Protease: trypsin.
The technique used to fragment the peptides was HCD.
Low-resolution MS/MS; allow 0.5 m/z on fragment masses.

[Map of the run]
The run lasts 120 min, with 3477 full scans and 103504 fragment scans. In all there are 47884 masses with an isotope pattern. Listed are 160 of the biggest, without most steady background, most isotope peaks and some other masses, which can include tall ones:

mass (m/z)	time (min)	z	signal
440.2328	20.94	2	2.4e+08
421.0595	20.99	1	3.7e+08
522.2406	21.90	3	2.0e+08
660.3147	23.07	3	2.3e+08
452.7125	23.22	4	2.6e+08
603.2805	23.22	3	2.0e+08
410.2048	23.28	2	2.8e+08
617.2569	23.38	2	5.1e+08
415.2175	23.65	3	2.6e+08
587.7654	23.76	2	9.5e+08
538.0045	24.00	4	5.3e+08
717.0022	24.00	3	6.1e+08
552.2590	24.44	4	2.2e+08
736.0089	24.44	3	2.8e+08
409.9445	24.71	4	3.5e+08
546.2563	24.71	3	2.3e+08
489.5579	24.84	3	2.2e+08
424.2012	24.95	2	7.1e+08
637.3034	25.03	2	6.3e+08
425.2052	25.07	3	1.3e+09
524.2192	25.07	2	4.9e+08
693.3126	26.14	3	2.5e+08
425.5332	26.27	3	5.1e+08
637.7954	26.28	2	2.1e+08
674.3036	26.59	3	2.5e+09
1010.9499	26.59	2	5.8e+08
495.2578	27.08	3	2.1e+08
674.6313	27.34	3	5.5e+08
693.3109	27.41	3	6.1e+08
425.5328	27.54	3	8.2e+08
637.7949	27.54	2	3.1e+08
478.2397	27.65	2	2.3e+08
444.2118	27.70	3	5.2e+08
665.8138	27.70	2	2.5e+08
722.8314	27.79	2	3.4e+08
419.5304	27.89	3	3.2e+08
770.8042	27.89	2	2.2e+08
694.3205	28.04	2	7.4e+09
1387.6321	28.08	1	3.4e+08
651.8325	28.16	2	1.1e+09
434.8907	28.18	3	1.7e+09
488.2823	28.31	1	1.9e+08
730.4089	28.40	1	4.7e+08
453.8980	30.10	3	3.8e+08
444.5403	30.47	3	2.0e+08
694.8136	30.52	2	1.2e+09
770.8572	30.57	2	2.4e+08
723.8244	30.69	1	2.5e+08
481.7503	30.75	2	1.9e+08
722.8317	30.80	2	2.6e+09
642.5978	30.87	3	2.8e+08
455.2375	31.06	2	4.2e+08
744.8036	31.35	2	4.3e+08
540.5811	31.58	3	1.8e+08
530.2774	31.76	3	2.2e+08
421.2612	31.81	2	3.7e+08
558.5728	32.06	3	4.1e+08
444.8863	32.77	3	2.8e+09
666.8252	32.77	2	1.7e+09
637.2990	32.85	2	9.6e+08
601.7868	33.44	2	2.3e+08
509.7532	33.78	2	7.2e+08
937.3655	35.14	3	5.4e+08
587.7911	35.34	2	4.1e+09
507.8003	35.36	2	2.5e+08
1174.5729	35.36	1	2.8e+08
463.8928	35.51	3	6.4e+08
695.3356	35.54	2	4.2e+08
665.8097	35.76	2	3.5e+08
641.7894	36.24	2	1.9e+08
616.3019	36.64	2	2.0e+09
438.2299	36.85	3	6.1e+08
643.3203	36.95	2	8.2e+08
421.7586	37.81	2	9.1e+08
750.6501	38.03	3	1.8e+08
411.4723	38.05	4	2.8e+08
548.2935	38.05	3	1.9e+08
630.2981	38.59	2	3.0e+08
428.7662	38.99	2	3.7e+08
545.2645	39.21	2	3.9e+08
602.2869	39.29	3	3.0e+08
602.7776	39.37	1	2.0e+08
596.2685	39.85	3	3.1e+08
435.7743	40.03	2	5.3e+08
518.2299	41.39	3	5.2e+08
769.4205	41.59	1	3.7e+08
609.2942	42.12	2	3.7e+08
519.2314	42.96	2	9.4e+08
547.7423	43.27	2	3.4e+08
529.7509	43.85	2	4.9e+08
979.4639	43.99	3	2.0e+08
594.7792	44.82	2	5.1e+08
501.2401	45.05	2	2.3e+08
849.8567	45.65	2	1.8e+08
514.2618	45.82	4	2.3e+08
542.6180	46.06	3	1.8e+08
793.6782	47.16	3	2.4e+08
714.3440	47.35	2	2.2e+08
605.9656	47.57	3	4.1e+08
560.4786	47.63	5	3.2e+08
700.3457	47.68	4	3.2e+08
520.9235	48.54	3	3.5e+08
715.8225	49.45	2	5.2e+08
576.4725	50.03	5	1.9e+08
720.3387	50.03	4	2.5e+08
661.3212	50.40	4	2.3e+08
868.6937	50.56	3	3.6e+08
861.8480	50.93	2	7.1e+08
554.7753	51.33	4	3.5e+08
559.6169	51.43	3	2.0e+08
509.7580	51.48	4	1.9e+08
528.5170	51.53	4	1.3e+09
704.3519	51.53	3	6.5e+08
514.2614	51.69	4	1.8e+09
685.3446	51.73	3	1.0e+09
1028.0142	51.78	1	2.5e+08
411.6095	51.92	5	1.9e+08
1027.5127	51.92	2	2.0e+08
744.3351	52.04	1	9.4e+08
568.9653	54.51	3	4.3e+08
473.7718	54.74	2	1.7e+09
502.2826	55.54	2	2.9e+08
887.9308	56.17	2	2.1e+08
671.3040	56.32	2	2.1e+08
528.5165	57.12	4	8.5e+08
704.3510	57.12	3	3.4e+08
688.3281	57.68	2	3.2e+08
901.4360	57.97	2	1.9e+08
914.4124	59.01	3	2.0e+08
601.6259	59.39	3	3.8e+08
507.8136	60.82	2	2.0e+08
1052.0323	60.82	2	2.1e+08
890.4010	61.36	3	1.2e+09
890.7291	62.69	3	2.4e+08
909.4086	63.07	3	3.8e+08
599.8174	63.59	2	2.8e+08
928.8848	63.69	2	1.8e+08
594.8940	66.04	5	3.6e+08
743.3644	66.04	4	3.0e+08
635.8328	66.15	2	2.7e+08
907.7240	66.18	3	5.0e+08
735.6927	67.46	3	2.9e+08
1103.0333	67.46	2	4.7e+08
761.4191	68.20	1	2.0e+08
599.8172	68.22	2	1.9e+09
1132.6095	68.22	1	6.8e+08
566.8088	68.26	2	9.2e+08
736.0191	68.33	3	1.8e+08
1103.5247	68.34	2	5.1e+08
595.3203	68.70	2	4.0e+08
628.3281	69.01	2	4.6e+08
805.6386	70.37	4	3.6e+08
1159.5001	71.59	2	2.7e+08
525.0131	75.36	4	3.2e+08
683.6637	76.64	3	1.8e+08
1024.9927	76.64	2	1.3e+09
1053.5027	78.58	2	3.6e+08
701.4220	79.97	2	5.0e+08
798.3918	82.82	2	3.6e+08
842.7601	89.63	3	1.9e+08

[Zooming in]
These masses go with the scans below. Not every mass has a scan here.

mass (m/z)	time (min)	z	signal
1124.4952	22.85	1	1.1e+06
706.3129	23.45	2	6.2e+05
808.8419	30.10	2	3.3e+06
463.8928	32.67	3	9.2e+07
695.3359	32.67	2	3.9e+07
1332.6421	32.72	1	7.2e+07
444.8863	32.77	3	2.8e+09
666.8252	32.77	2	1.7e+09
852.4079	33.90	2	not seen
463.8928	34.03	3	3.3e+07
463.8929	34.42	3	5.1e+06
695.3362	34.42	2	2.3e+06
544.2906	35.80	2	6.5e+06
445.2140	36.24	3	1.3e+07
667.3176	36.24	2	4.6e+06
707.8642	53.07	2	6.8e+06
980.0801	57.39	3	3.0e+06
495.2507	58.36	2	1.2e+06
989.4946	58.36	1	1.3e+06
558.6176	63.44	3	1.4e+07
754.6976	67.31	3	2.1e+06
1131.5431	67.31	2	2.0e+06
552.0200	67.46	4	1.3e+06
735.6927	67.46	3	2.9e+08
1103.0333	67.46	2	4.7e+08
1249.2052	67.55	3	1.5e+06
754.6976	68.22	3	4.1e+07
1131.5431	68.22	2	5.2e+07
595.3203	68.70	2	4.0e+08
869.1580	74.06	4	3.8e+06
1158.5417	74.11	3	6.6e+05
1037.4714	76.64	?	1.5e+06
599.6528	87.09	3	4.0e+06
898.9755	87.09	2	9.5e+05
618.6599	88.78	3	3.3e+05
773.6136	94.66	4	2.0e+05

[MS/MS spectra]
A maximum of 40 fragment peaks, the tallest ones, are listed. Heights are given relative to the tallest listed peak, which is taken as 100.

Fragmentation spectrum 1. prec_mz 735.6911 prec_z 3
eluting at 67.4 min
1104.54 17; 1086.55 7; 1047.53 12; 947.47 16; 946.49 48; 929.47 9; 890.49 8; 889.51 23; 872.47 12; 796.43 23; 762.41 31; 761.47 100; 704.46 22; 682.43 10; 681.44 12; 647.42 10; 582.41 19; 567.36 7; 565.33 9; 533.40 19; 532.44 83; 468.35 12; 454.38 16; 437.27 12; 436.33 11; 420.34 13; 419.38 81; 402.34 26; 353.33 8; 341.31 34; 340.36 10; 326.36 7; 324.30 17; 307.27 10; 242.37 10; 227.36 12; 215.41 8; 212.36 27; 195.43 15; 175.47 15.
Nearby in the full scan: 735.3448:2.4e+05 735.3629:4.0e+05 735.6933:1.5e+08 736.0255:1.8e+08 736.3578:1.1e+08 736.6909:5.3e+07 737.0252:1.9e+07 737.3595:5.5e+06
Hits:
#1 NPELQVDFGTGTGQGGDIPFR	99%
Ions assigned:
  324.30 y5^2 or b3-17
  341.31 b3
  402.34 y3-17
  419.38 y3
  420.34 y3 iso1
  436.33 b4-18
  437.27 b4-17
  454.38 b4
  532.44 y4
  533.40 y4 iso1
  565.33 b5-17
  582.41 b5
  647.42 y5
  681.44 b6
  704.46 y6
  761.47 y7
  762.41 y7 iso1
  796.43 b7
  872.47 y8-17
  889.51 y8
  890.49 y8 iso1
  929.47 y9-17
  946.49 y9
  947.47 y9 iso1
  1047.53 y10
  1086.55 y11-18
  1104.54 y11

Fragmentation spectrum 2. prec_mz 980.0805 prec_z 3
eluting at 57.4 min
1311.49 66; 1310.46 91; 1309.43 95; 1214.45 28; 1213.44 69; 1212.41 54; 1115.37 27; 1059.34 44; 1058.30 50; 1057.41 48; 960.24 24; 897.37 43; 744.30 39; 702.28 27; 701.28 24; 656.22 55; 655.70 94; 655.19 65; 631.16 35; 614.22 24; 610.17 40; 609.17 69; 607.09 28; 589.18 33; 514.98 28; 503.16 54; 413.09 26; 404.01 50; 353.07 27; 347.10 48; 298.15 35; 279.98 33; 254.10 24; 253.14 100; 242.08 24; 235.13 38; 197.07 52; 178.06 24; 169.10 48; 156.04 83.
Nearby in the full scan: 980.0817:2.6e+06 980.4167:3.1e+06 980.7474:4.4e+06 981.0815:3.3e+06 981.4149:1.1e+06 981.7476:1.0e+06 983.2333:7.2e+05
Hits:
#1 IQC(cam)QDVLEC(cam)ADPVTPPGEC(cam)C(cam)PVC(cam)PH	90%
Ions assigned:
  156.04 y1
  235.13 y2-18
  242.08 b2
  253.14 y2
  413.09 y3
  607.09 y10^2
  609.17 y5
  655.19 y11^2
  744.30 b6
  897.37 y16^2
  1058.30 y8
  1115.37 y9
  1212.41 y10
  1309.43 y11
  1310.46 y11 iso1

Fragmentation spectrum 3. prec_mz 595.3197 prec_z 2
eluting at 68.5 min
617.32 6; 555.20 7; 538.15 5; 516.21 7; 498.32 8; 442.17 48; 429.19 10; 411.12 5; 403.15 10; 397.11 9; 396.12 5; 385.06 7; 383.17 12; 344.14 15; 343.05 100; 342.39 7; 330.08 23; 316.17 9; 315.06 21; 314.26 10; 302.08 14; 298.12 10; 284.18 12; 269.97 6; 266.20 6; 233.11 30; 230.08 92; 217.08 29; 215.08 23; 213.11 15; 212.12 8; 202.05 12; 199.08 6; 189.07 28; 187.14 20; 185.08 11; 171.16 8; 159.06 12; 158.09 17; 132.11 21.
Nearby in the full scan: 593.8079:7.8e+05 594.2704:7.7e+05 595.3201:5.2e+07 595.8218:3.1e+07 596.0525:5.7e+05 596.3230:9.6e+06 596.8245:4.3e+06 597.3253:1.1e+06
Hits:
#1 (cam)-GDIVLTSVDTL	75%
#2 something unlisted	25%
Ions assigned:
  132.11 y1
  202.05 a2
  212.12 b2-18
  215.08 y2-18
  230.08 b2
  233.11 y2
  315.06 a3
  343.05 b3
  429.19 y4-18
  442.17 b4
  516.21 y5-18
  555.20 b5
  617.32 y6-18

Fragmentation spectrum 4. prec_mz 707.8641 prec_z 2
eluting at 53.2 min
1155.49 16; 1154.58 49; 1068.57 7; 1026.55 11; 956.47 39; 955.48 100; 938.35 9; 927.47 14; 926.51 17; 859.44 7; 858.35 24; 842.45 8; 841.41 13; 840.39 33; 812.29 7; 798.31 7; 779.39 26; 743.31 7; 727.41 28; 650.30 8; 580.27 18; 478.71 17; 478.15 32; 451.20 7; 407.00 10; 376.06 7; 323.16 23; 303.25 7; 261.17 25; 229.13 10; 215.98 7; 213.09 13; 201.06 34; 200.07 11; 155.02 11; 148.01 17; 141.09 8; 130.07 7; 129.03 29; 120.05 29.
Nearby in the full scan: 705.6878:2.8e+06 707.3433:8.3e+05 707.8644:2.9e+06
Hits:
#1 GAAPPKQEFLDIE	99%
Ions assigned:
  120.05 imm F
  129.03 b2
  148.01 y1
  200.07 b3
  261.17 y2
  650.30 b7
  779.39 b8
  926.51 b9
  1154.58 b11
  1155.49 b11 iso1

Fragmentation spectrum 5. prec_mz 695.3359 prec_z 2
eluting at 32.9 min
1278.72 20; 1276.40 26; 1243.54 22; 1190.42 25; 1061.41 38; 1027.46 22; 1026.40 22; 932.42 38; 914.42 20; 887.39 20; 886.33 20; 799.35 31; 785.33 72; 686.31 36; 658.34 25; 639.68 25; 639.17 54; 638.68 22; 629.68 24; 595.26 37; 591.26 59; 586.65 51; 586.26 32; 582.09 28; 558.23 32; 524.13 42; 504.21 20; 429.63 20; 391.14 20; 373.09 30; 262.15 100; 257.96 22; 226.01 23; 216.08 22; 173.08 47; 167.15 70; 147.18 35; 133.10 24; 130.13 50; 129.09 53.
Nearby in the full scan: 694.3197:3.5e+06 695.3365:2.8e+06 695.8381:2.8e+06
Hits:
#1 LSQEFH(cam)SLEDK	90%
Ions assigned:
  129.09 y1-18
  147.18 y1
  173.08 a2
  262.15 y2
  373.09 y3-18
  391.14 y3
  504.21 y4
  591.26 y5
  595.26 y9^2
  639.17 y10^2
  686.31 prec-18^2
  785.33 y6
  799.35 b6
  886.33 b7
  914.42 y7-18
  932.42 y7
  1061.41 y8
  1243.54 b10
  1276.40 y10

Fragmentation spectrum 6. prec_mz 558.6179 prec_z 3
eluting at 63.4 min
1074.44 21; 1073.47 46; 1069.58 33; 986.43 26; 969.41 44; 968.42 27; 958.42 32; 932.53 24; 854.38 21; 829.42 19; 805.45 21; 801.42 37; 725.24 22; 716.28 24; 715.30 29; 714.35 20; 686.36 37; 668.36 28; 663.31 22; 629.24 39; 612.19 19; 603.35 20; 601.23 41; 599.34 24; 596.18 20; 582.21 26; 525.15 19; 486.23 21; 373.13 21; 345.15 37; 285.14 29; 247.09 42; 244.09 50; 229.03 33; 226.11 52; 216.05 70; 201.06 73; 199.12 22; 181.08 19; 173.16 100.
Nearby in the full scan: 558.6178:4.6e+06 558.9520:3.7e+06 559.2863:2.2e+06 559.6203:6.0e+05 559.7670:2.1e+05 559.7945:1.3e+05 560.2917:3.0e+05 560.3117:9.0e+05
Hits:
#1 LSQEFHSLEDKLDL	65%
#2 something unlisted	35%
Ions assigned:
  173.16 a2
  201.06 b2
  247.09 y2
  603.35 y5
  715.30 y6-17
  725.24 b6-17
  829.42 b7
  932.53 y8
  1069.58 y9

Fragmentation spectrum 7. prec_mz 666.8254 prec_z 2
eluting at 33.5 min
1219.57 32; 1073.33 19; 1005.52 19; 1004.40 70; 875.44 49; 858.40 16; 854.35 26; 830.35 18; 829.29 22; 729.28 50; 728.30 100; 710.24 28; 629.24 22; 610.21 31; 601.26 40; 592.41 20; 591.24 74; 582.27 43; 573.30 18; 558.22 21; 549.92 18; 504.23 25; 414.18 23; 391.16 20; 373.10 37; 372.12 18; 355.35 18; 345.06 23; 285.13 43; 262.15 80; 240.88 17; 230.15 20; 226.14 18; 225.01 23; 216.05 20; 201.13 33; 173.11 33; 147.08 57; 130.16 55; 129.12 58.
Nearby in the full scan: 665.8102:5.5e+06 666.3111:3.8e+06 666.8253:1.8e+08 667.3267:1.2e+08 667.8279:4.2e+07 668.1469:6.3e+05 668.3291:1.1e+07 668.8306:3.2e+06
Relative to scan 5, the neutral mass is about 57.02 Da lighter. Recurring here: that scan's y1, y2, y3, y4 and y5. Moved by the same mass: that scan's b7 to 829.29, y6 to 728.30, y7 to 875.44, y8 to 1004.40, y10 to 1219.57.
Hits:
#1 LSQEFHSLEDK	99%
Ions assigned:
  129.12 y1-18
  147.08 y1
  173.11 a2
  201.13 b2
  262.15 y2
  373.10 y3-18
  391.16 y3
  504.23 y4
  573.30 y5-18
  591.24 y5
  592.41 y5 iso1
  610.21 y10^2
  710.24 y6-18
  728.30 y6
  729.28 y6 iso1
  829.29 b7
  858.40 y7-17
  875.44 y7
  1004.40 y8
  1005.52 y8 iso1
  1219.57 y10

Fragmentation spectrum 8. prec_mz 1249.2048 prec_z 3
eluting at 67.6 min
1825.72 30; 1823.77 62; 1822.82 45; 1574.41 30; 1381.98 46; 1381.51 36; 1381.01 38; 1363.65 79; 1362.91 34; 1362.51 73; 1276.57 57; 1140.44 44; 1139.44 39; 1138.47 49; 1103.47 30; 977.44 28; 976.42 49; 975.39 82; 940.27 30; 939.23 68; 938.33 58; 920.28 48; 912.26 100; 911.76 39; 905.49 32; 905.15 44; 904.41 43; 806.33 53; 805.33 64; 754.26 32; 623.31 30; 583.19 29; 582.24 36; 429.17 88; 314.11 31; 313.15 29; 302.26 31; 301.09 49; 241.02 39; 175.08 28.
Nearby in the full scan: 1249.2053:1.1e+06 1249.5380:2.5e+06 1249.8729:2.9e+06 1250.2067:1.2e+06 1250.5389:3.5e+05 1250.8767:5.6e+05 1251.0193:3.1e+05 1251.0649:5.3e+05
Hits:
#1 GNSVDQGLSQPTDDSC(cam)FDPYTVSHYAVGEEWER	90%
Ions assigned:
  175.08 y1
  241.02 b3-18
  754.26 b8-17
  805.33 y6
  904.41 y7
  905.15 b17^2
  975.39 y8
  976.42 y8 iso1
  1138.47 y9
  1139.44 y9 iso1
  1362.51 y11
  1381.01 y23^2
  1822.82 y15
  1823.77 y15 iso1

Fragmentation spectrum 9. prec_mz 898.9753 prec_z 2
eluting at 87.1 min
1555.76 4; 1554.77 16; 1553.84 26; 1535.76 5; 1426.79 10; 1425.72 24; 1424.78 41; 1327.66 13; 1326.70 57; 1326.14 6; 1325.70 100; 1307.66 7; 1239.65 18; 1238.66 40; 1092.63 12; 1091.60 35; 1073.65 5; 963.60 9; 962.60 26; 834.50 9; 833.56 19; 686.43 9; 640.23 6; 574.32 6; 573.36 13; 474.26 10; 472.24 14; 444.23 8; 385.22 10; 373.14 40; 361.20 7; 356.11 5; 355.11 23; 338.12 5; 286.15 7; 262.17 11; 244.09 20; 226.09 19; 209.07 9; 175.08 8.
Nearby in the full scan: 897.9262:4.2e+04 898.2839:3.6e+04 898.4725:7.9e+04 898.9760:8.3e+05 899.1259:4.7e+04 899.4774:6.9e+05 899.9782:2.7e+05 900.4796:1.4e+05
Hits:
#1 DKEVSFEEFIVLVSR	99%
Ions assigned:
  175.08 y1
  226.09 b2-18
  244.09 b2
  262.17 y2
  355.11 b3-18
  361.20 y3
  373.14 b3
  444.23 a4
  472.24 b4
  474.26 y4
  573.36 y5
  574.32 y5 iso1
  686.43 y6
  833.56 y7
  834.50 y7 iso1
  962.60 y8
  963.60 y8 iso1
  1073.65 y9-18
  1091.60 y9
  1092.63 y9 iso1
  1238.66 y10
  1239.65 y10 iso1
  1307.66 y11-18
  1325.70 y11
  1424.78 y12
  1425.72 y12 iso1
  1553.84 y13
  1554.77 y13 iso1

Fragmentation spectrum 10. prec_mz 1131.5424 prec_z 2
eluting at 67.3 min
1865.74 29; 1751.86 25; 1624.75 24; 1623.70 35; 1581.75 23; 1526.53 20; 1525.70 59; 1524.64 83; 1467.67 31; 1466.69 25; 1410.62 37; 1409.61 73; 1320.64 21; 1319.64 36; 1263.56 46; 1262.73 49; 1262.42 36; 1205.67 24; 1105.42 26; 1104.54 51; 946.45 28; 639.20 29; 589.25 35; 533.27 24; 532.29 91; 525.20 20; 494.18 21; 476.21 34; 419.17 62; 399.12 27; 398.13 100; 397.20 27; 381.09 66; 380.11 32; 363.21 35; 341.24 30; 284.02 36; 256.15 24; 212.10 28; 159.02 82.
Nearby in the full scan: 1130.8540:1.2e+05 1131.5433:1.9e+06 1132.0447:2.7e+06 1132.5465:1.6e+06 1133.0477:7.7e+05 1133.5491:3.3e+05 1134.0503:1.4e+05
Relative to scan 1, the neutral mass is about 57.02 Da heavier. Recurring here: that scan's y3, y4, y9 and y11. Moved by the same mass: that scan's b3 to 398.13, b5 to 639.20.
Hits:
#1 NPE(cam)LQVDFGTGTGQGGDIPFR	70%
#2 something unlisted	30%
Ions assigned:
  212.10 b2
  380.11 b3-18
  381.09 b3-17
  398.13 b3
  399.12 b3 iso1
  419.17 y3
  494.18 b4-17
  532.29 y4
  533.27 y4 iso1
  639.20 b5
  946.45 y9
  1104.54 y11
  1105.42 y11 iso1
  1205.67 y12
  1262.73 y13
  1263.56 y13 iso1
  1409.61 y14
  1410.62 y14 iso1
  1524.64 y15
  1525.70 y15 iso1
  1623.70 y16
  1624.75 y16 iso1
  1751.86 y17

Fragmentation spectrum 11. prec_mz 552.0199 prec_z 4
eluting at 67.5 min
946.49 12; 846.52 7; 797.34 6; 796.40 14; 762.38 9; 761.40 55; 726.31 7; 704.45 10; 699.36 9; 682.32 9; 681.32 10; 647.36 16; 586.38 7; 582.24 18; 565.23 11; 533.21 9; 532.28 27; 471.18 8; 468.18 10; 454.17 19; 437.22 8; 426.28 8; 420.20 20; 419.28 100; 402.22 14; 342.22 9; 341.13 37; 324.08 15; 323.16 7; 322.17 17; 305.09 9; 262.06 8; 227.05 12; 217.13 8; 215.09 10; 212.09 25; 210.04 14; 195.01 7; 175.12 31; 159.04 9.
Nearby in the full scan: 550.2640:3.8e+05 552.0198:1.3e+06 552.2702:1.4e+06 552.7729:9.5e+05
Same neutral mass as scan 1, in a different charge state and at about the same time. Shared peaks include that scan's b6, b7, y3, y4, y5, y6, y7 and y9.
Hits:
#1 NPELQVDFGTGTGQGGDIPFR	99%
Ions assigned:
  175.12 y1
  195.01 b2-17
  210.04 y3^2
  212.09 b2
  305.09 y2-17
  322.17 y2
  324.08 b3-17 or y5^2
  341.13 b3
  402.22 y3-17
  419.28 y3
  420.20 y3 iso1
  426.28 a4
  437.22 b4-17
  454.17 b4
  532.28 y4
  533.21 y4 iso1
  565.23 b5-17
  582.24 b5
  647.36 y5
  681.32 b6
  704.45 y6
  761.40 y7
  762.38 y7 iso1
  796.40 b7
  797.34 b7 iso1
  946.49 y9

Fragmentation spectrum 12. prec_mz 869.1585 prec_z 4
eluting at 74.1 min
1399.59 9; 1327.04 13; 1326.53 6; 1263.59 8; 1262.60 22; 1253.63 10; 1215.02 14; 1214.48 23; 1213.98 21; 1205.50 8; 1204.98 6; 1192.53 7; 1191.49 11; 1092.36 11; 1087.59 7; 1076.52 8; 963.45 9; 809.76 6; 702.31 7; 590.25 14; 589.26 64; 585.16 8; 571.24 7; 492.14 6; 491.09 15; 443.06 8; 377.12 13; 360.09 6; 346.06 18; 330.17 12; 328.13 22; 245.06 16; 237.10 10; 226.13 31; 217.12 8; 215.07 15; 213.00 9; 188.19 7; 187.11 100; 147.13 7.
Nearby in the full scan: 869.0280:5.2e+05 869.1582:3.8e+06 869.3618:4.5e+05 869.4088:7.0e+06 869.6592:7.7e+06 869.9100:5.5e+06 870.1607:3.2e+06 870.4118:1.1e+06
Hits:
#1 TLDETYVPKPFDGESFTFHADIC(cam)TLPDTEK	99%
Ions assigned:
  147.13 y1
  187.11 a2
  215.07 b2
  330.17 b3
  360.09 y3-17
  377.12 y3
  571.24 y5-18
  589.26 y5
  590.25 y5 iso1
  702.31 y6
  809.76 y21^3
  963.45 y8
  1076.52 y9
  1092.36 y19^2
  1191.49 y10
  1192.53 y10 iso1
  1204.98 y21-18^2
  1214.48 y21^2
  1262.60 y11
  1326.53 y23^2
  1399.59 y12

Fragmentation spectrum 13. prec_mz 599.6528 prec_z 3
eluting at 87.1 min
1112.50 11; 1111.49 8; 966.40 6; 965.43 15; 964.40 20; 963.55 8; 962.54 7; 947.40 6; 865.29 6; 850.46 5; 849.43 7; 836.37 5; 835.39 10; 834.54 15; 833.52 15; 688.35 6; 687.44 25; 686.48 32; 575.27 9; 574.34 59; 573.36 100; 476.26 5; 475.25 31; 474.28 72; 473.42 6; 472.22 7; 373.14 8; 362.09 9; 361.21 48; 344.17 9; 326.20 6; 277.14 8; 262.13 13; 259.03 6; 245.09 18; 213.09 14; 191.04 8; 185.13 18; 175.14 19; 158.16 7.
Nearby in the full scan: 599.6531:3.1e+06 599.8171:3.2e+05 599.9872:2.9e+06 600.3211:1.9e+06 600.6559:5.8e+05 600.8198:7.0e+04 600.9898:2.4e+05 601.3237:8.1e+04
Same neutral mass as scan 9, at another charge and at about the same time. Shared peaks include that scan's y1, y2, y3, y4, y5, y6, y7 and y8.
Hits:
#1 DKEVSFEEFIVLVSR	99%
Ions assigned:
  158.16 y1-17
  175.14 y1
  245.09 y2-17
  262.13 y2
  344.17 y3-17
  361.21 y3
  362.09 y3 iso1
  373.14 b3
  472.22 b4
  474.28 y4
  475.25 y4 iso1
  573.36 y5
  686.48 y6
  833.52 y7
  947.40 b8-17
  962.54 y8
  964.40 b8
  965.43 b8 iso1
  1111.49 b9

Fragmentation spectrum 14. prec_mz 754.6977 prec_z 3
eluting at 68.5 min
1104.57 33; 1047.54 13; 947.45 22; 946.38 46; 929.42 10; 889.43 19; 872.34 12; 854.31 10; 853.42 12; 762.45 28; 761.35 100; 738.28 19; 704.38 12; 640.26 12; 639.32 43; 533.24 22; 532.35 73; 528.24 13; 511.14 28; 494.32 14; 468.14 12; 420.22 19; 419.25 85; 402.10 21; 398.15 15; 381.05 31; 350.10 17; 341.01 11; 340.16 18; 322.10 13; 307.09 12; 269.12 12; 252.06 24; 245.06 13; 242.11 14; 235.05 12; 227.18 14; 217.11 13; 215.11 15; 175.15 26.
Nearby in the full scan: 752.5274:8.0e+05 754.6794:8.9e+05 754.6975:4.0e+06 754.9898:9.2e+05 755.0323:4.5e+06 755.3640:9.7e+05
Against scan 1, this peptide measures about 57.02 Da heavier. The peaks in common include that scan's y3, y4, y6, y7, y8, y9, y10 and y11. Shifted by that mass: scan 1's b3 to 398.15, b4 to 511.14, b5 to 639.32, b6 to 738.28, b7 to 853.42.
Hits:
#1 (cam)-NPELQVDFGTGTGQGGDIPFR	65%
#2 something unlisted	35%
Ions assigned:
  175.15 y1
  252.06 b2-17
  269.12 b2
  322.10 y2
  381.05 y7^2 or b3-17
  398.15 b3
  402.10 y3-17
  419.25 y3
  420.22 y3 iso1
  511.14 b4
  532.35 y4
  533.24 y4 iso1
  639.32 b5
  640.26 b5 iso1
  704.38 y6
  738.28 b6
  761.35 y7
  762.45 y7 iso1
  853.42 b7
  872.34 y8-17
  889.43 y8
  929.42 y9-17
  946.38 y9
  947.45 y9 iso1
  1047.54 y10
  1104.57 y11

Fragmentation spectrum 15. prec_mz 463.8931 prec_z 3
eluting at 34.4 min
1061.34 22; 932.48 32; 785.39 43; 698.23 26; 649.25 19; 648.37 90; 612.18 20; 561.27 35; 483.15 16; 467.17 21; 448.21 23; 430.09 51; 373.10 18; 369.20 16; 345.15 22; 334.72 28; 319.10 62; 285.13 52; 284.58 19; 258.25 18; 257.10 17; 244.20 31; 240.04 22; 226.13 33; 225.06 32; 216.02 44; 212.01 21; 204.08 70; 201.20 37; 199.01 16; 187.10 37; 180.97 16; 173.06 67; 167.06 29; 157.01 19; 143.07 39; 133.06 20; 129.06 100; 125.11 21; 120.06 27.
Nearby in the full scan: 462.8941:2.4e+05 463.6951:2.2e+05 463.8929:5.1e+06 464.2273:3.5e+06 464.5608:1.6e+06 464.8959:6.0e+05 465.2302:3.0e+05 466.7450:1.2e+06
The same neutral mass as scan 5, at another charge, but 2 min later. A modification may sit on another residue here, which would move the fragments between the two sites. Shared peaks include scan 5's y6, y7 and y8.
Hits:
#1 LSQEFHSLEDK(cam)	60%
#2 LSQEFHSLED(cam)K	15%
#3 something unlisted	25%
Same sequence; the site is what is uncertain.
Ions assigned (top candidate):
  120.06 imm F
  173.06 a2
  187.10 y1-17
  201.20 b2
  204.08 y1
  319.10 y2
  448.21 y3
  467.17 y7^2
  561.27 y4
  648.37 y5
  649.25 y5 iso1
  785.39 y6
  932.48 y7
  1061.34 y8

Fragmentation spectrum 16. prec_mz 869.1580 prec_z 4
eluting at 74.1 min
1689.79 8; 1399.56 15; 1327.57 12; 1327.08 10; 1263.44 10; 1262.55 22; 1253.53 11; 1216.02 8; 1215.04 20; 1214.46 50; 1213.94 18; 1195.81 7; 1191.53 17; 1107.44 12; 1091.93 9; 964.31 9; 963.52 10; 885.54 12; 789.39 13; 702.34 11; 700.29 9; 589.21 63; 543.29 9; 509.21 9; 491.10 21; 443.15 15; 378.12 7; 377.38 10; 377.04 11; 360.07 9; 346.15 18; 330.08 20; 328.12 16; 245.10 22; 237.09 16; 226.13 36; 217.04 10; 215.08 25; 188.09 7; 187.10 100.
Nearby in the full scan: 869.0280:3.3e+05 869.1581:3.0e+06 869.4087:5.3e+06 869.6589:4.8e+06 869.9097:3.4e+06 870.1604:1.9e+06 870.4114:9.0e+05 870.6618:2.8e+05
The same precursor as scan 12 and at about the same time. Recurring here: that scan's y5, y6, y8, y10, y11, y12, y19^2 and y21^2.
Hits:
#1 TLDETYVPKPFDGESFTFHADIC(cam)TLPDTEK	90%
Ions assigned:
  187.10 a2
  215.08 b2
  330.08 b3
  360.07 y3-17
  377.04 y3
  589.21 y5
  700.29 y12^2
  702.34 y6
  963.52 y8
  1091.93 y19^2
  1191.53 y10
  1214.46 y21^2
  1262.55 y11
  1263.44 y11 iso1
  1327.08 y23^2 or b23-18^2
  1399.56 y12

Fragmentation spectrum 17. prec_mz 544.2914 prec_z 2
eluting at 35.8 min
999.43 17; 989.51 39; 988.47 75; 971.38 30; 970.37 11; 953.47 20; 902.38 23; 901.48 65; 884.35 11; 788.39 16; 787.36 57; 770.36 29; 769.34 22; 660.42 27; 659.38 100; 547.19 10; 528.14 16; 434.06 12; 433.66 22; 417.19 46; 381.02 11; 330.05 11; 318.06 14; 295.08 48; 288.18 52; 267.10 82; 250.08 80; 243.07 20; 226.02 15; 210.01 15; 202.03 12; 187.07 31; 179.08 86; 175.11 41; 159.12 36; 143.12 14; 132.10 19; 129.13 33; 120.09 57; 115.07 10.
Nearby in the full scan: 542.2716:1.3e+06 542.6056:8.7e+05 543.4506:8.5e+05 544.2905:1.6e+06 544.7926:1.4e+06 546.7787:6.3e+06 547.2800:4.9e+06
Hits:
#1 VSNQLEELR	99%
Ions assigned:
  159.12 a2
  175.11 y1
  187.07 b2
  288.18 y2
  417.19 y3
  659.38 y5
  660.42 y5 iso1
  769.34 y6-18
  770.36 y6-17
  787.36 y6
  788.39 y6 iso1
  884.35 y7-17
  901.48 y7
  902.38 y7 iso1
  988.47 y8
  989.51 y8 iso1

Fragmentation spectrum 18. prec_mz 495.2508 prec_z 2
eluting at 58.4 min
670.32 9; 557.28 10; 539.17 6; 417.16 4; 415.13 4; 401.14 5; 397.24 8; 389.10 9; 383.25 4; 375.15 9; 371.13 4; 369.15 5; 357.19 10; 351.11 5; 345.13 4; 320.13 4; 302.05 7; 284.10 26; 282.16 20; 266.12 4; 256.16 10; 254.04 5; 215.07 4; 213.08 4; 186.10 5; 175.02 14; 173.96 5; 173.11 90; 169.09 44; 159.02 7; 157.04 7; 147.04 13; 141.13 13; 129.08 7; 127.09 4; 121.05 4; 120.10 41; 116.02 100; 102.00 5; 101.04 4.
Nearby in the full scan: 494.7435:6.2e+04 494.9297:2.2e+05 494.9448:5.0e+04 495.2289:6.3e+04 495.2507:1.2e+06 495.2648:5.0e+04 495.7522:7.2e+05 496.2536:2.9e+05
Hits:
#1 SSVDPAIFGP	99%
Ions assigned:
  116.02 y1
  120.10 imm F
  147.04 a2
  157.04 b2-18
  173.11 y2
  175.02 b2
  256.16 b3-18
  302.05 y3-18
  320.13 y3
  371.13 b4-18
  389.10 b4
  415.13 y4-18
  539.17 b6-18
  557.28 b6
  670.32 b7

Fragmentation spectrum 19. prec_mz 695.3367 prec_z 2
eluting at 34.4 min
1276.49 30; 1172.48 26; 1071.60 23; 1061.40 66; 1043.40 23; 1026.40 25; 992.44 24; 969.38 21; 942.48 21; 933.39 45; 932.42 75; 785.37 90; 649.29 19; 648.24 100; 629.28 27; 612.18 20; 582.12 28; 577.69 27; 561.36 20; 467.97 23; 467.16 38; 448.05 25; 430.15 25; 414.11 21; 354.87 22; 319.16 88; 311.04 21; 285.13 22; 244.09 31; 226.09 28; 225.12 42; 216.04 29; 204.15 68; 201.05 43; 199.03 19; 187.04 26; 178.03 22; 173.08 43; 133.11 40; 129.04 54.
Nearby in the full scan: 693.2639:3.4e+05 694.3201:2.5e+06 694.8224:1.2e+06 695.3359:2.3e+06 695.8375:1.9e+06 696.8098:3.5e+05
Hits:
#1 LSQEFHSLEDK(cam)	40%
#2 LSQEFHSLED(cam)K	30%
#3 something unlisted	30%
Same sequence; the site is what is uncertain.
Ions assigned (top candidate):
  173.08 a2
  187.04 y1-17
  201.05 b2
  204.15 y1
  311.04 b3-18
  319.16 y2
  430.15 a4 or y3-18
  448.05 y3
  467.16 y7^2
  561.36 y4
  648.24 y5
  649.29 y5 iso1
  785.37 y6
  932.42 y7
  933.39 y7 iso1
  942.48 b8
  1043.40 y8-18 or a9
  1061.40 y8
  1172.48 y9-17
  1276.49 y10

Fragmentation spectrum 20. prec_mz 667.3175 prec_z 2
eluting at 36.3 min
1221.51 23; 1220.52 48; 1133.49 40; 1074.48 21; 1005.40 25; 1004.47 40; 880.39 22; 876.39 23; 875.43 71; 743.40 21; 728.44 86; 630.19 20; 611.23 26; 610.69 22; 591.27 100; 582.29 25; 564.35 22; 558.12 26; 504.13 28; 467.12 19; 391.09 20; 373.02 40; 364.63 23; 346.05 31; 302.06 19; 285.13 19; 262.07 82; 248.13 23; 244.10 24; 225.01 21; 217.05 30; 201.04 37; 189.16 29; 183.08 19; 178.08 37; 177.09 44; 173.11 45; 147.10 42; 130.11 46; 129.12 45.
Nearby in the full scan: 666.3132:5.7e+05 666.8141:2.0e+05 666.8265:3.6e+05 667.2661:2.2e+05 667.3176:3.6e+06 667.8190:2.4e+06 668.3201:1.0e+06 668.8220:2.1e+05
Against scan 7, the neutral mass is about 0.98 Da heavier. Shared peaks include scan 7's y1, y2, y3, y4, y5, y6, y7 and y8.
Hits:
#1 LSQ(deam)EFHSLEDK	99%
Ions assigned:
  129.12 y1-18
  130.11 y1-17
  147.10 y1
  173.11 a2
  183.08 b2-18
  201.04 b2
  244.10 y2-18
  262.07 y2
  302.06 a3
  364.63 y6^2
  391.09 y3
  504.13 y4
  591.27 y5
  611.23 y10^2
  728.44 y6
  743.40 b6
  875.43 y7
  876.39 y7 iso1
  1004.47 y8
  1005.40 y8 iso1
  1133.49 y9
  1220.52 y10
  1221.51 y10 iso1

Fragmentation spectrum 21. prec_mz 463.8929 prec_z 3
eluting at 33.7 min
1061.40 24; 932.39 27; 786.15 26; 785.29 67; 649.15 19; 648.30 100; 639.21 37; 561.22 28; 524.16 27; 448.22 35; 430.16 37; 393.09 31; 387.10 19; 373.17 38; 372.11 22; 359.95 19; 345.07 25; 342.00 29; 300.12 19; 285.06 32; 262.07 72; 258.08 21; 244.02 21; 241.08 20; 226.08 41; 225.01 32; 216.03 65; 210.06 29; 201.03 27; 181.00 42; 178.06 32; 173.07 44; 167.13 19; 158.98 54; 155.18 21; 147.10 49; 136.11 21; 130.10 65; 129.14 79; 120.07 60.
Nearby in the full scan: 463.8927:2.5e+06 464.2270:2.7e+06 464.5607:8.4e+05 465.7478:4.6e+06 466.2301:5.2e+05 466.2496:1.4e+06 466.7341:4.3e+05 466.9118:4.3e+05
The same neutral mass as scan 5, at another charge. A modification may sit on another residue here, which would move the fragments between the two sites. Shared peaks include that scan's y1, y2, y6, y7, y8 and y10^2.
Hits:
#1 LSQEFHSLE(cam)DK	75%
#2 something unlisted	25%
Ions assigned:
  120.07 imm F
  129.14 y1-18
  147.10 y1
  173.07 a2
  201.03 b2
  244.02 y2-18
  262.07 y2
  372.11 b6^2
  393.09 y6^2
  430.16 y3-18 or a4
  448.22 y3
  561.22 y4
  639.21 y10^2
  648.30 y5
  649.15 y5 iso1
  785.29 y6
  786.15 y6 iso1
  932.39 y7
  1061.40 y8

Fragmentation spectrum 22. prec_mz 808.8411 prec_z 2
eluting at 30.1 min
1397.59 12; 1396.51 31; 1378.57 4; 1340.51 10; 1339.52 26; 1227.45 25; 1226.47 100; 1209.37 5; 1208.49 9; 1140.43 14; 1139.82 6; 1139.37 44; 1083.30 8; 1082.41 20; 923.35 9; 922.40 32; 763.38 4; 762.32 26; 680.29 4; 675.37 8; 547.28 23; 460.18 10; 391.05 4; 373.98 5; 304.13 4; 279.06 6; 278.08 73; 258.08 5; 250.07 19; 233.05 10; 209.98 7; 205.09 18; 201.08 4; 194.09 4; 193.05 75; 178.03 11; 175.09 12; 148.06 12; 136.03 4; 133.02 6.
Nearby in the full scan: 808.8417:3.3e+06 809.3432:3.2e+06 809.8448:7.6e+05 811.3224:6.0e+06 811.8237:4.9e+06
Hits:
#1 (cam)-YGLSGC(cam)C(cam)SQSGVER	80%
#2 something unlisted	20%
Ions assigned:
  136.03 imm Y
  175.09 y1
  193.05 a1
  250.07 a2
  278.08 b2
  304.13 y2
  391.05 b3
  460.18 y4 or b4-18
  547.28 y5
  675.37 y6
  762.32 y7
  763.38 y7 iso1
  922.40 y8
  923.35 y8 iso1
  1082.41 y9
  1083.30 y9 iso1
  1139.37 y10
  1208.49 y11-18
  1226.47 y11
  1227.45 y11 iso1
  1339.52 y12
  1340.51 y12 iso1
  1378.57 y13-18
  1396.51 y13
  1397.59 y13 iso1

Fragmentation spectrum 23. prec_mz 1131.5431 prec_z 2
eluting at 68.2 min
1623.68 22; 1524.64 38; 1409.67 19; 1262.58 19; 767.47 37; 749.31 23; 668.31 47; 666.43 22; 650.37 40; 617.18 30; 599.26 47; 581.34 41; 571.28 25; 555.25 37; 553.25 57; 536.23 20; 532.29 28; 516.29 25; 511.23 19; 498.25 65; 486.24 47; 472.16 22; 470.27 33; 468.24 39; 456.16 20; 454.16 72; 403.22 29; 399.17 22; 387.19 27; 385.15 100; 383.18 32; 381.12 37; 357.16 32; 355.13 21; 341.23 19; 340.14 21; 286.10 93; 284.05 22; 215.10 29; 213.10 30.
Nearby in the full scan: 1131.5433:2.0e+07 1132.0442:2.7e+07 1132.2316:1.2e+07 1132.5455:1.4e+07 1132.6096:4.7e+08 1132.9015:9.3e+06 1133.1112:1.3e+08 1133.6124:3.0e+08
Hits: not identified

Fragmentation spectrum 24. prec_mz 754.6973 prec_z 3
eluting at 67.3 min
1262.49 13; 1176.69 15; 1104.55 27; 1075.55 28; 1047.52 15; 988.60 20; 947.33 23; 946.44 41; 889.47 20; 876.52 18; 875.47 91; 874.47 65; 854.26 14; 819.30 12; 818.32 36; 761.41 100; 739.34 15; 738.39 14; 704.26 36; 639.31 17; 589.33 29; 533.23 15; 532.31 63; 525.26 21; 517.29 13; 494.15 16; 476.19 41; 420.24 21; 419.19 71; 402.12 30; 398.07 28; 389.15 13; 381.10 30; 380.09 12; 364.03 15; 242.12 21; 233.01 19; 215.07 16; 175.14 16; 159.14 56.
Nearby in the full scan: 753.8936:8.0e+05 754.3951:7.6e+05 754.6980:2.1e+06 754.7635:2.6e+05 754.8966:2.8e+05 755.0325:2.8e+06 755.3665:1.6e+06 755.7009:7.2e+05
Hits:
#1 NPE(cam)LQVDFGTGTGQGGDIPFR	45%
#2 (cam)-NPELQVDFGTGTGQGGDIPFR	25%
#3 something unlisted	30%
Same sequence; the site is what is uncertain.
Ions assigned (top candidate):
  175.14 y1
  380.09 b3-18
  381.10 b3-17 or y7^2
  398.07 b3
  419.19 y3
  420.24 y3 iso1
  494.15 b4-17
  532.31 y4
  533.23 y4 iso1
  639.31 b5
  704.26 y6
  738.39 b6
  761.41 y7
  889.47 y8
  946.44 y9
  947.33 y9 iso1
  1047.52 y10
  1104.55 y11
  1262.49 y13

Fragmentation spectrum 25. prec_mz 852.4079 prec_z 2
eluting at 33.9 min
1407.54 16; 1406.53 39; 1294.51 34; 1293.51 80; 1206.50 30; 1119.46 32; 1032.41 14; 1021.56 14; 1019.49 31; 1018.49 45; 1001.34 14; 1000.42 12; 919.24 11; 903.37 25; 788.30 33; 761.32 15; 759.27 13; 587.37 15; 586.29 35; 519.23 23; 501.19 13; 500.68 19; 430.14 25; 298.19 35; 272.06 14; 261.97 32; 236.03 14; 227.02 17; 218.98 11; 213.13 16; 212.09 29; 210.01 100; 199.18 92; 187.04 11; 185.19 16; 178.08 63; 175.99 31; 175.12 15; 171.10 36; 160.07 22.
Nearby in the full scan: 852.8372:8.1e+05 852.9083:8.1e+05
Hits:
#1 VVVISSSEDSDAENPR	99%
Ions assigned:
  171.10 a2
  175.12 y1
  199.18 b2
  272.06 y2
  298.19 b3
  586.29 y5
  587.37 y5 iso1
  788.30 y7
  903.37 y8
  1032.41 y9
  1119.46 y10
  1206.50 y11
  1293.51 y12
  1294.51 y12 iso1
  1406.53 y13
  1407.54 y13 iso1

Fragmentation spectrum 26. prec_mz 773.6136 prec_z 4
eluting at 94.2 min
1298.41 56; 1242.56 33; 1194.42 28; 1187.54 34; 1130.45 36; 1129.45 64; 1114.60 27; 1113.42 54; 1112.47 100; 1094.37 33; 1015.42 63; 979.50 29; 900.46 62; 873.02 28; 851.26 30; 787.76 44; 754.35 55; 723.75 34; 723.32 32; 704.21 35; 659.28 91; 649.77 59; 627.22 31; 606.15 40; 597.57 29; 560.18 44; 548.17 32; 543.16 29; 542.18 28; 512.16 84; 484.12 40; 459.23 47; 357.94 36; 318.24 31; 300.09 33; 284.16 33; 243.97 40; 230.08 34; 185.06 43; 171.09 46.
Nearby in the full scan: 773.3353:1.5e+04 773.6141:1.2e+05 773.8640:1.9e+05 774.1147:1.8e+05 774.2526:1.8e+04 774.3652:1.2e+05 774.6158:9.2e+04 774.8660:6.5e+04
Hits: no peptide assigned

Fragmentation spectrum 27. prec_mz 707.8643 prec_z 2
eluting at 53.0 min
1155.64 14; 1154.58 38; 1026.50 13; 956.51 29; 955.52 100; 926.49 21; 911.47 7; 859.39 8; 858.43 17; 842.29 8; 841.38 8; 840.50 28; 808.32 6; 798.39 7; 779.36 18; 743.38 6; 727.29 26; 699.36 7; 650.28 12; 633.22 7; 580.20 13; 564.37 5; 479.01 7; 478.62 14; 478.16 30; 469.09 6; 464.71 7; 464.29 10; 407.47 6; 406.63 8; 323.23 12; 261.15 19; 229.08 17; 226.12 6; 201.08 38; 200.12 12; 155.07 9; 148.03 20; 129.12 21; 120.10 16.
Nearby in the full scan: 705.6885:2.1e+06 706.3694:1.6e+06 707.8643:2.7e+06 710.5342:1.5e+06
Same precursor as scan 4 and at about the same time. Shared peaks include that scan's b2, b3, b7, b8, b9, b11, y1 and y2.
Hits:
#1 GAAPPKQEFLDIE	99%
Ions assigned:
  120.10 imm F
  129.12 b2
  148.03 y1
  200.12 b3
  261.15 y2
  633.22 b7-17
  650.28 b7
  779.36 b8
  926.49 b9
  1154.58 b11
  1155.64 b11 iso1

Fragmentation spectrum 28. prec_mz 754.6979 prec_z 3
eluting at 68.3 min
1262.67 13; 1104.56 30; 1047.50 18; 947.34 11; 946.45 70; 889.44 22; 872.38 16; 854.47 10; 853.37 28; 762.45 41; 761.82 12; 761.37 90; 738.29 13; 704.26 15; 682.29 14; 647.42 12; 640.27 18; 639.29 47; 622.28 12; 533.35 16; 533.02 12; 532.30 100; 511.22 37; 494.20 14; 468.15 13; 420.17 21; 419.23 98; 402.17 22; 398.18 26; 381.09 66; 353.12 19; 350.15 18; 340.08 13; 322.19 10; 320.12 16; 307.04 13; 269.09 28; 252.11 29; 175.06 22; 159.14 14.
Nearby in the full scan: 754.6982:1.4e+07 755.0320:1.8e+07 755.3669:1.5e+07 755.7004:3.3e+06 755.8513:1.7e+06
Compared with scan 1, this peptide measures about 57.02 Da heavier. Recurring here: scan 1's y4, y5, y6, y7, y8, y9, y10 and y11. Shifted by that mass: scan 1's b3 to 398.18, b4 to 511.22, b5 to 639.29, b6 to 738.29, b7 to 853.37.
Hits:
#1 (cam)-NPELQVDFGTGTGQGGDIPFR	55%
#2 something unlisted	45%
Ions assigned:
  175.06 y1
  252.11 b2-17
  269.09 b2
  320.12 b5^2
  322.19 y2
  381.09 b3-17 or y7^2
  398.18 b3
  402.17 y3-17
  419.23 y3
  420.17 y3 iso1
  494.20 b4-17
  511.22 b4
  532.30 y4
  622.28 b5-17
  639.29 b5
  640.27 b5 iso1
  647.42 y5
  704.26 y6
  738.29 b6
  761.37 y7
  853.37 b7
  854.47 b7 iso1
  872.38 y8-17
  889.44 y8
  946.45 y9
  947.34 y9 iso1
  1047.50 y10
  1104.56 y11
  1262.67 y13

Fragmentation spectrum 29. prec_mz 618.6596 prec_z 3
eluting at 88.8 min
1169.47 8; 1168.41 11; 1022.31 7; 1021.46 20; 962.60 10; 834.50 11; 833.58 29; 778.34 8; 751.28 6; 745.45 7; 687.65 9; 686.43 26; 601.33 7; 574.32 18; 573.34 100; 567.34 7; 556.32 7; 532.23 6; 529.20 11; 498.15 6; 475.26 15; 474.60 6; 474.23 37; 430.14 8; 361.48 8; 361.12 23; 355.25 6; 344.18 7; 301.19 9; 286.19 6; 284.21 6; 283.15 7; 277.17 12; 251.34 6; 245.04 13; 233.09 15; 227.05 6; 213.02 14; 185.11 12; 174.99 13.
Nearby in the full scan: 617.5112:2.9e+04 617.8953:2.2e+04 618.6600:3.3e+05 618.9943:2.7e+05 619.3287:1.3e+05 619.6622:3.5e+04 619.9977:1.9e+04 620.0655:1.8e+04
Relative to scan 13, this peptide measures about 57.02 Da heavier. Shared peaks include scan 13's y1, y3, y4, y5, y6, y7 and y8. Moved by the same mass: scan 13's b3 to 430.14, b4 to 529.20, b8 to 1021.46, b9 to 1168.41.
Hits:
#1 (cam)-DKEVSFEEFIVLVSR	70%
#2 something unlisted	30%
Ions assigned:
  174.99 y1
  245.04 y2-17
  283.15 b2-18
  301.19 b2
  361.12 y3
  430.14 b3
  474.23 y4
  529.20 b4
  556.32 y5-17
  573.34 y5
  574.32 y5 iso1
  686.43 y6
  745.45 b6-18
  833.58 y7
  834.50 y7 iso1
  962.60 y8
  1021.46 b8
  1022.31 b8 iso1
  1168.41 b9
  1169.47 b9 iso1

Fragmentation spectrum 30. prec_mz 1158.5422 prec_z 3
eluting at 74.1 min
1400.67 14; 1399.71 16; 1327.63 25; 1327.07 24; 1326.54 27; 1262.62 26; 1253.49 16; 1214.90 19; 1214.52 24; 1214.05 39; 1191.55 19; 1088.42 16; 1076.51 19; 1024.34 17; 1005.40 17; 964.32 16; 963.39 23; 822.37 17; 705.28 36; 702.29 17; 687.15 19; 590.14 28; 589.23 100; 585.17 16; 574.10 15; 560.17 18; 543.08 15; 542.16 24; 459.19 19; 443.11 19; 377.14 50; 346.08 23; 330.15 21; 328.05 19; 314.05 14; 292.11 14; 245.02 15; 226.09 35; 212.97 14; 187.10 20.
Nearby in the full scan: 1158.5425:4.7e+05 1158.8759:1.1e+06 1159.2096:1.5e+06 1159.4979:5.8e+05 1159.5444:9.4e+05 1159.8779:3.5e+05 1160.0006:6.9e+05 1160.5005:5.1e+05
Same neutral mass as scan 12, at another charge and at about the same time. Shared peaks include scan 12's y6, y8, y9, y10, y11, y12, y21^2 and y23^2.
Hits:
#1 TLDETYVPKPFDGESFTFHADIC(cam)TLPDTEK	90%
Ions assigned:
  187.10 a2
  330.15 b3
  377.14 y3
  459.19 b4
  542.16 b5-18
  560.17 b5
  589.23 y5
  590.14 y5 iso1
  702.29 y6
  705.28 b6-18
  822.37 b7
  963.39 y8
  964.32 y8 iso1
  1076.51 y9
  1191.55 y10
  1214.05 y21^2
  1262.62 y11
  1326.54 y23^2
  1399.71 y12
  1400.67 y12 iso1

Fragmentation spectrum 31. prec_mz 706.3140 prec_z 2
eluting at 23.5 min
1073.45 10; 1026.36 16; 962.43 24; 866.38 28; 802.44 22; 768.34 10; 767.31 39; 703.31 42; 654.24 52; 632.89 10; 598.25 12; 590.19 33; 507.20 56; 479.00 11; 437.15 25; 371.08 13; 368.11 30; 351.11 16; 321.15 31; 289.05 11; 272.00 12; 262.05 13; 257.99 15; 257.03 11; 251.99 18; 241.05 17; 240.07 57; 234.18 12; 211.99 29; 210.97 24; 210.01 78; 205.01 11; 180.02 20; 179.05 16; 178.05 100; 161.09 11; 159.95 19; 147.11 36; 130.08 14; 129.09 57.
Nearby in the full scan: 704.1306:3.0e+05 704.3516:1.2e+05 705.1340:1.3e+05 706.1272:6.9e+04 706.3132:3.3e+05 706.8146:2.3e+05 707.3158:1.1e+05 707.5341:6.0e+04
Hits:
#1 EQQC(cam)VIM(ox)GESSK	99%
Ions assigned:
  129.09 y1-18
  147.11 y1
  234.18 y2
  240.07 b2-18
  257.99 b2
  321.15 y3
  368.11 b3-18
  507.20 y5
  632.89 y11-18^2
  654.24 y6
  767.31 y7
  768.34 y7 iso1
  866.38 y8
  962.43 b8
  1026.36 y9
  1073.45 b9-18

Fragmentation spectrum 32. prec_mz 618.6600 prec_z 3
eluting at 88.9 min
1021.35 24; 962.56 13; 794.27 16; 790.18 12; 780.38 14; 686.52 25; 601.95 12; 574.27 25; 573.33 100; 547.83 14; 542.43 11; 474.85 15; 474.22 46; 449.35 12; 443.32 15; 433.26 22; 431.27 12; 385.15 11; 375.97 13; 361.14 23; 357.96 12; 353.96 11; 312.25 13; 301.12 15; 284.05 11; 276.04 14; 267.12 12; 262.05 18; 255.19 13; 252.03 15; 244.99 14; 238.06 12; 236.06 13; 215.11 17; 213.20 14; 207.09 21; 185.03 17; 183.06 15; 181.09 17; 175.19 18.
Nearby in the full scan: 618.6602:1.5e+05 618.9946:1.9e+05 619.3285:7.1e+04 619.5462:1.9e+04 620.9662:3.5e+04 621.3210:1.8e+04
Against scan 13, this peptide measures about 57.02 Da heavier. The peaks in common include scan 13's y1, y2, y3, y4, y5, y6 and y8. Moved by the same mass: that scan's b8 to 1021.35.
Hits:
#1 (cam)-DKEVSFEEFIVLVSR	70%
#2 something unlisted	30%
Ions assigned:
  175.19 y1
  181.09 y3^2
  262.05 y2
  284.05 b2-17
  301.12 b2
  361.14 y3
  474.22 y4
  573.33 y5
  574.27 y5 iso1
  686.52 y6
  962.56 y8
  1021.35 b8

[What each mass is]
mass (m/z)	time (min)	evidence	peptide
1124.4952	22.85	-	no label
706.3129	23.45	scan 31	EQQC(cam)VIM(ox)GESSK
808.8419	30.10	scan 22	(cam)-YGLSGC(cam)C(cam)SQSGVER (uncertain)
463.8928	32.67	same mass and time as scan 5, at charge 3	LSQEFH(cam)SLEDK
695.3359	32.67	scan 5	LSQEFH(cam)SLEDK
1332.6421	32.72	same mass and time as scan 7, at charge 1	LSQEFHSLEDK
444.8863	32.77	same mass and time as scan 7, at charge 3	LSQEFHSLEDK
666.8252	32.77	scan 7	LSQEFHSLEDK
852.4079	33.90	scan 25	VVVISSSEDSDAENPR
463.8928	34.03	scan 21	LSQEFHSLE(cam)DK (uncertain)
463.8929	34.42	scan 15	LSQEFHSLEDK(cam) (uncertain)
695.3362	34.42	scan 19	LSQEFHSLEDK(cam) (only a guess)
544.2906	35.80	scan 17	VSNQLEELR
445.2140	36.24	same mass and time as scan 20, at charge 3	LSQ(deam)EFHSLEDK
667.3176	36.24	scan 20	LSQ(deam)EFHSLEDK
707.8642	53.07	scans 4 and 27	GAAPPKQEFLDIE
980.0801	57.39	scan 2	IQC(cam)QDVLEC(cam)ADPVTPPGEC(cam)C(cam)PVC(cam)PH
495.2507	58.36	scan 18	SSVDPAIFGP
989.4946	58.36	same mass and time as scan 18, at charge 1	SSVDPAIFGP
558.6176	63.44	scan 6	LSQEFHSLEDKLDL (uncertain)
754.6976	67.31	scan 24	NPE(cam)LQVDFGTGTGQGGDIPFR (only a guess)
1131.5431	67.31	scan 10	NPE(cam)LQVDFGTGTGQGGDIPFR (uncertain)
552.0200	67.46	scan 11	NPELQVDFGTGTGQGGDIPFR
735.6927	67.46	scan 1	NPELQVDFGTGTGQGGDIPFR
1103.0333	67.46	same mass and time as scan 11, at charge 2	NPELQVDFGTGTGQGGDIPFR
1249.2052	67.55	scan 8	GNSVDQGLSQPTDDSC(cam)FDPYTVSHYAVGEEWER
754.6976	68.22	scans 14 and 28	(cam)-NPELQVDFGTGTGQGGDIPFR (uncertain)
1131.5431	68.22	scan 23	no label
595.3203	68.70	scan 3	(cam)-GDIVLTSVDTL (uncertain)
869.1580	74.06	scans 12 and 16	TLDETYVPKPFDGESFTFHADIC(cam)TLPDTEK
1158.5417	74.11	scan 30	TLDETYVPKPFDGESFTFHADIC(cam)TLPDTEK
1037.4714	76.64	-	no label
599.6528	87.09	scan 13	DKEVSFEEFIVLVSR
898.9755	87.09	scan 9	DKEVSFEEFIVLVSR
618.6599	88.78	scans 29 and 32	(cam)-DKEVSFEEFIVLVSR (uncertain)
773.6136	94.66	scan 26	no label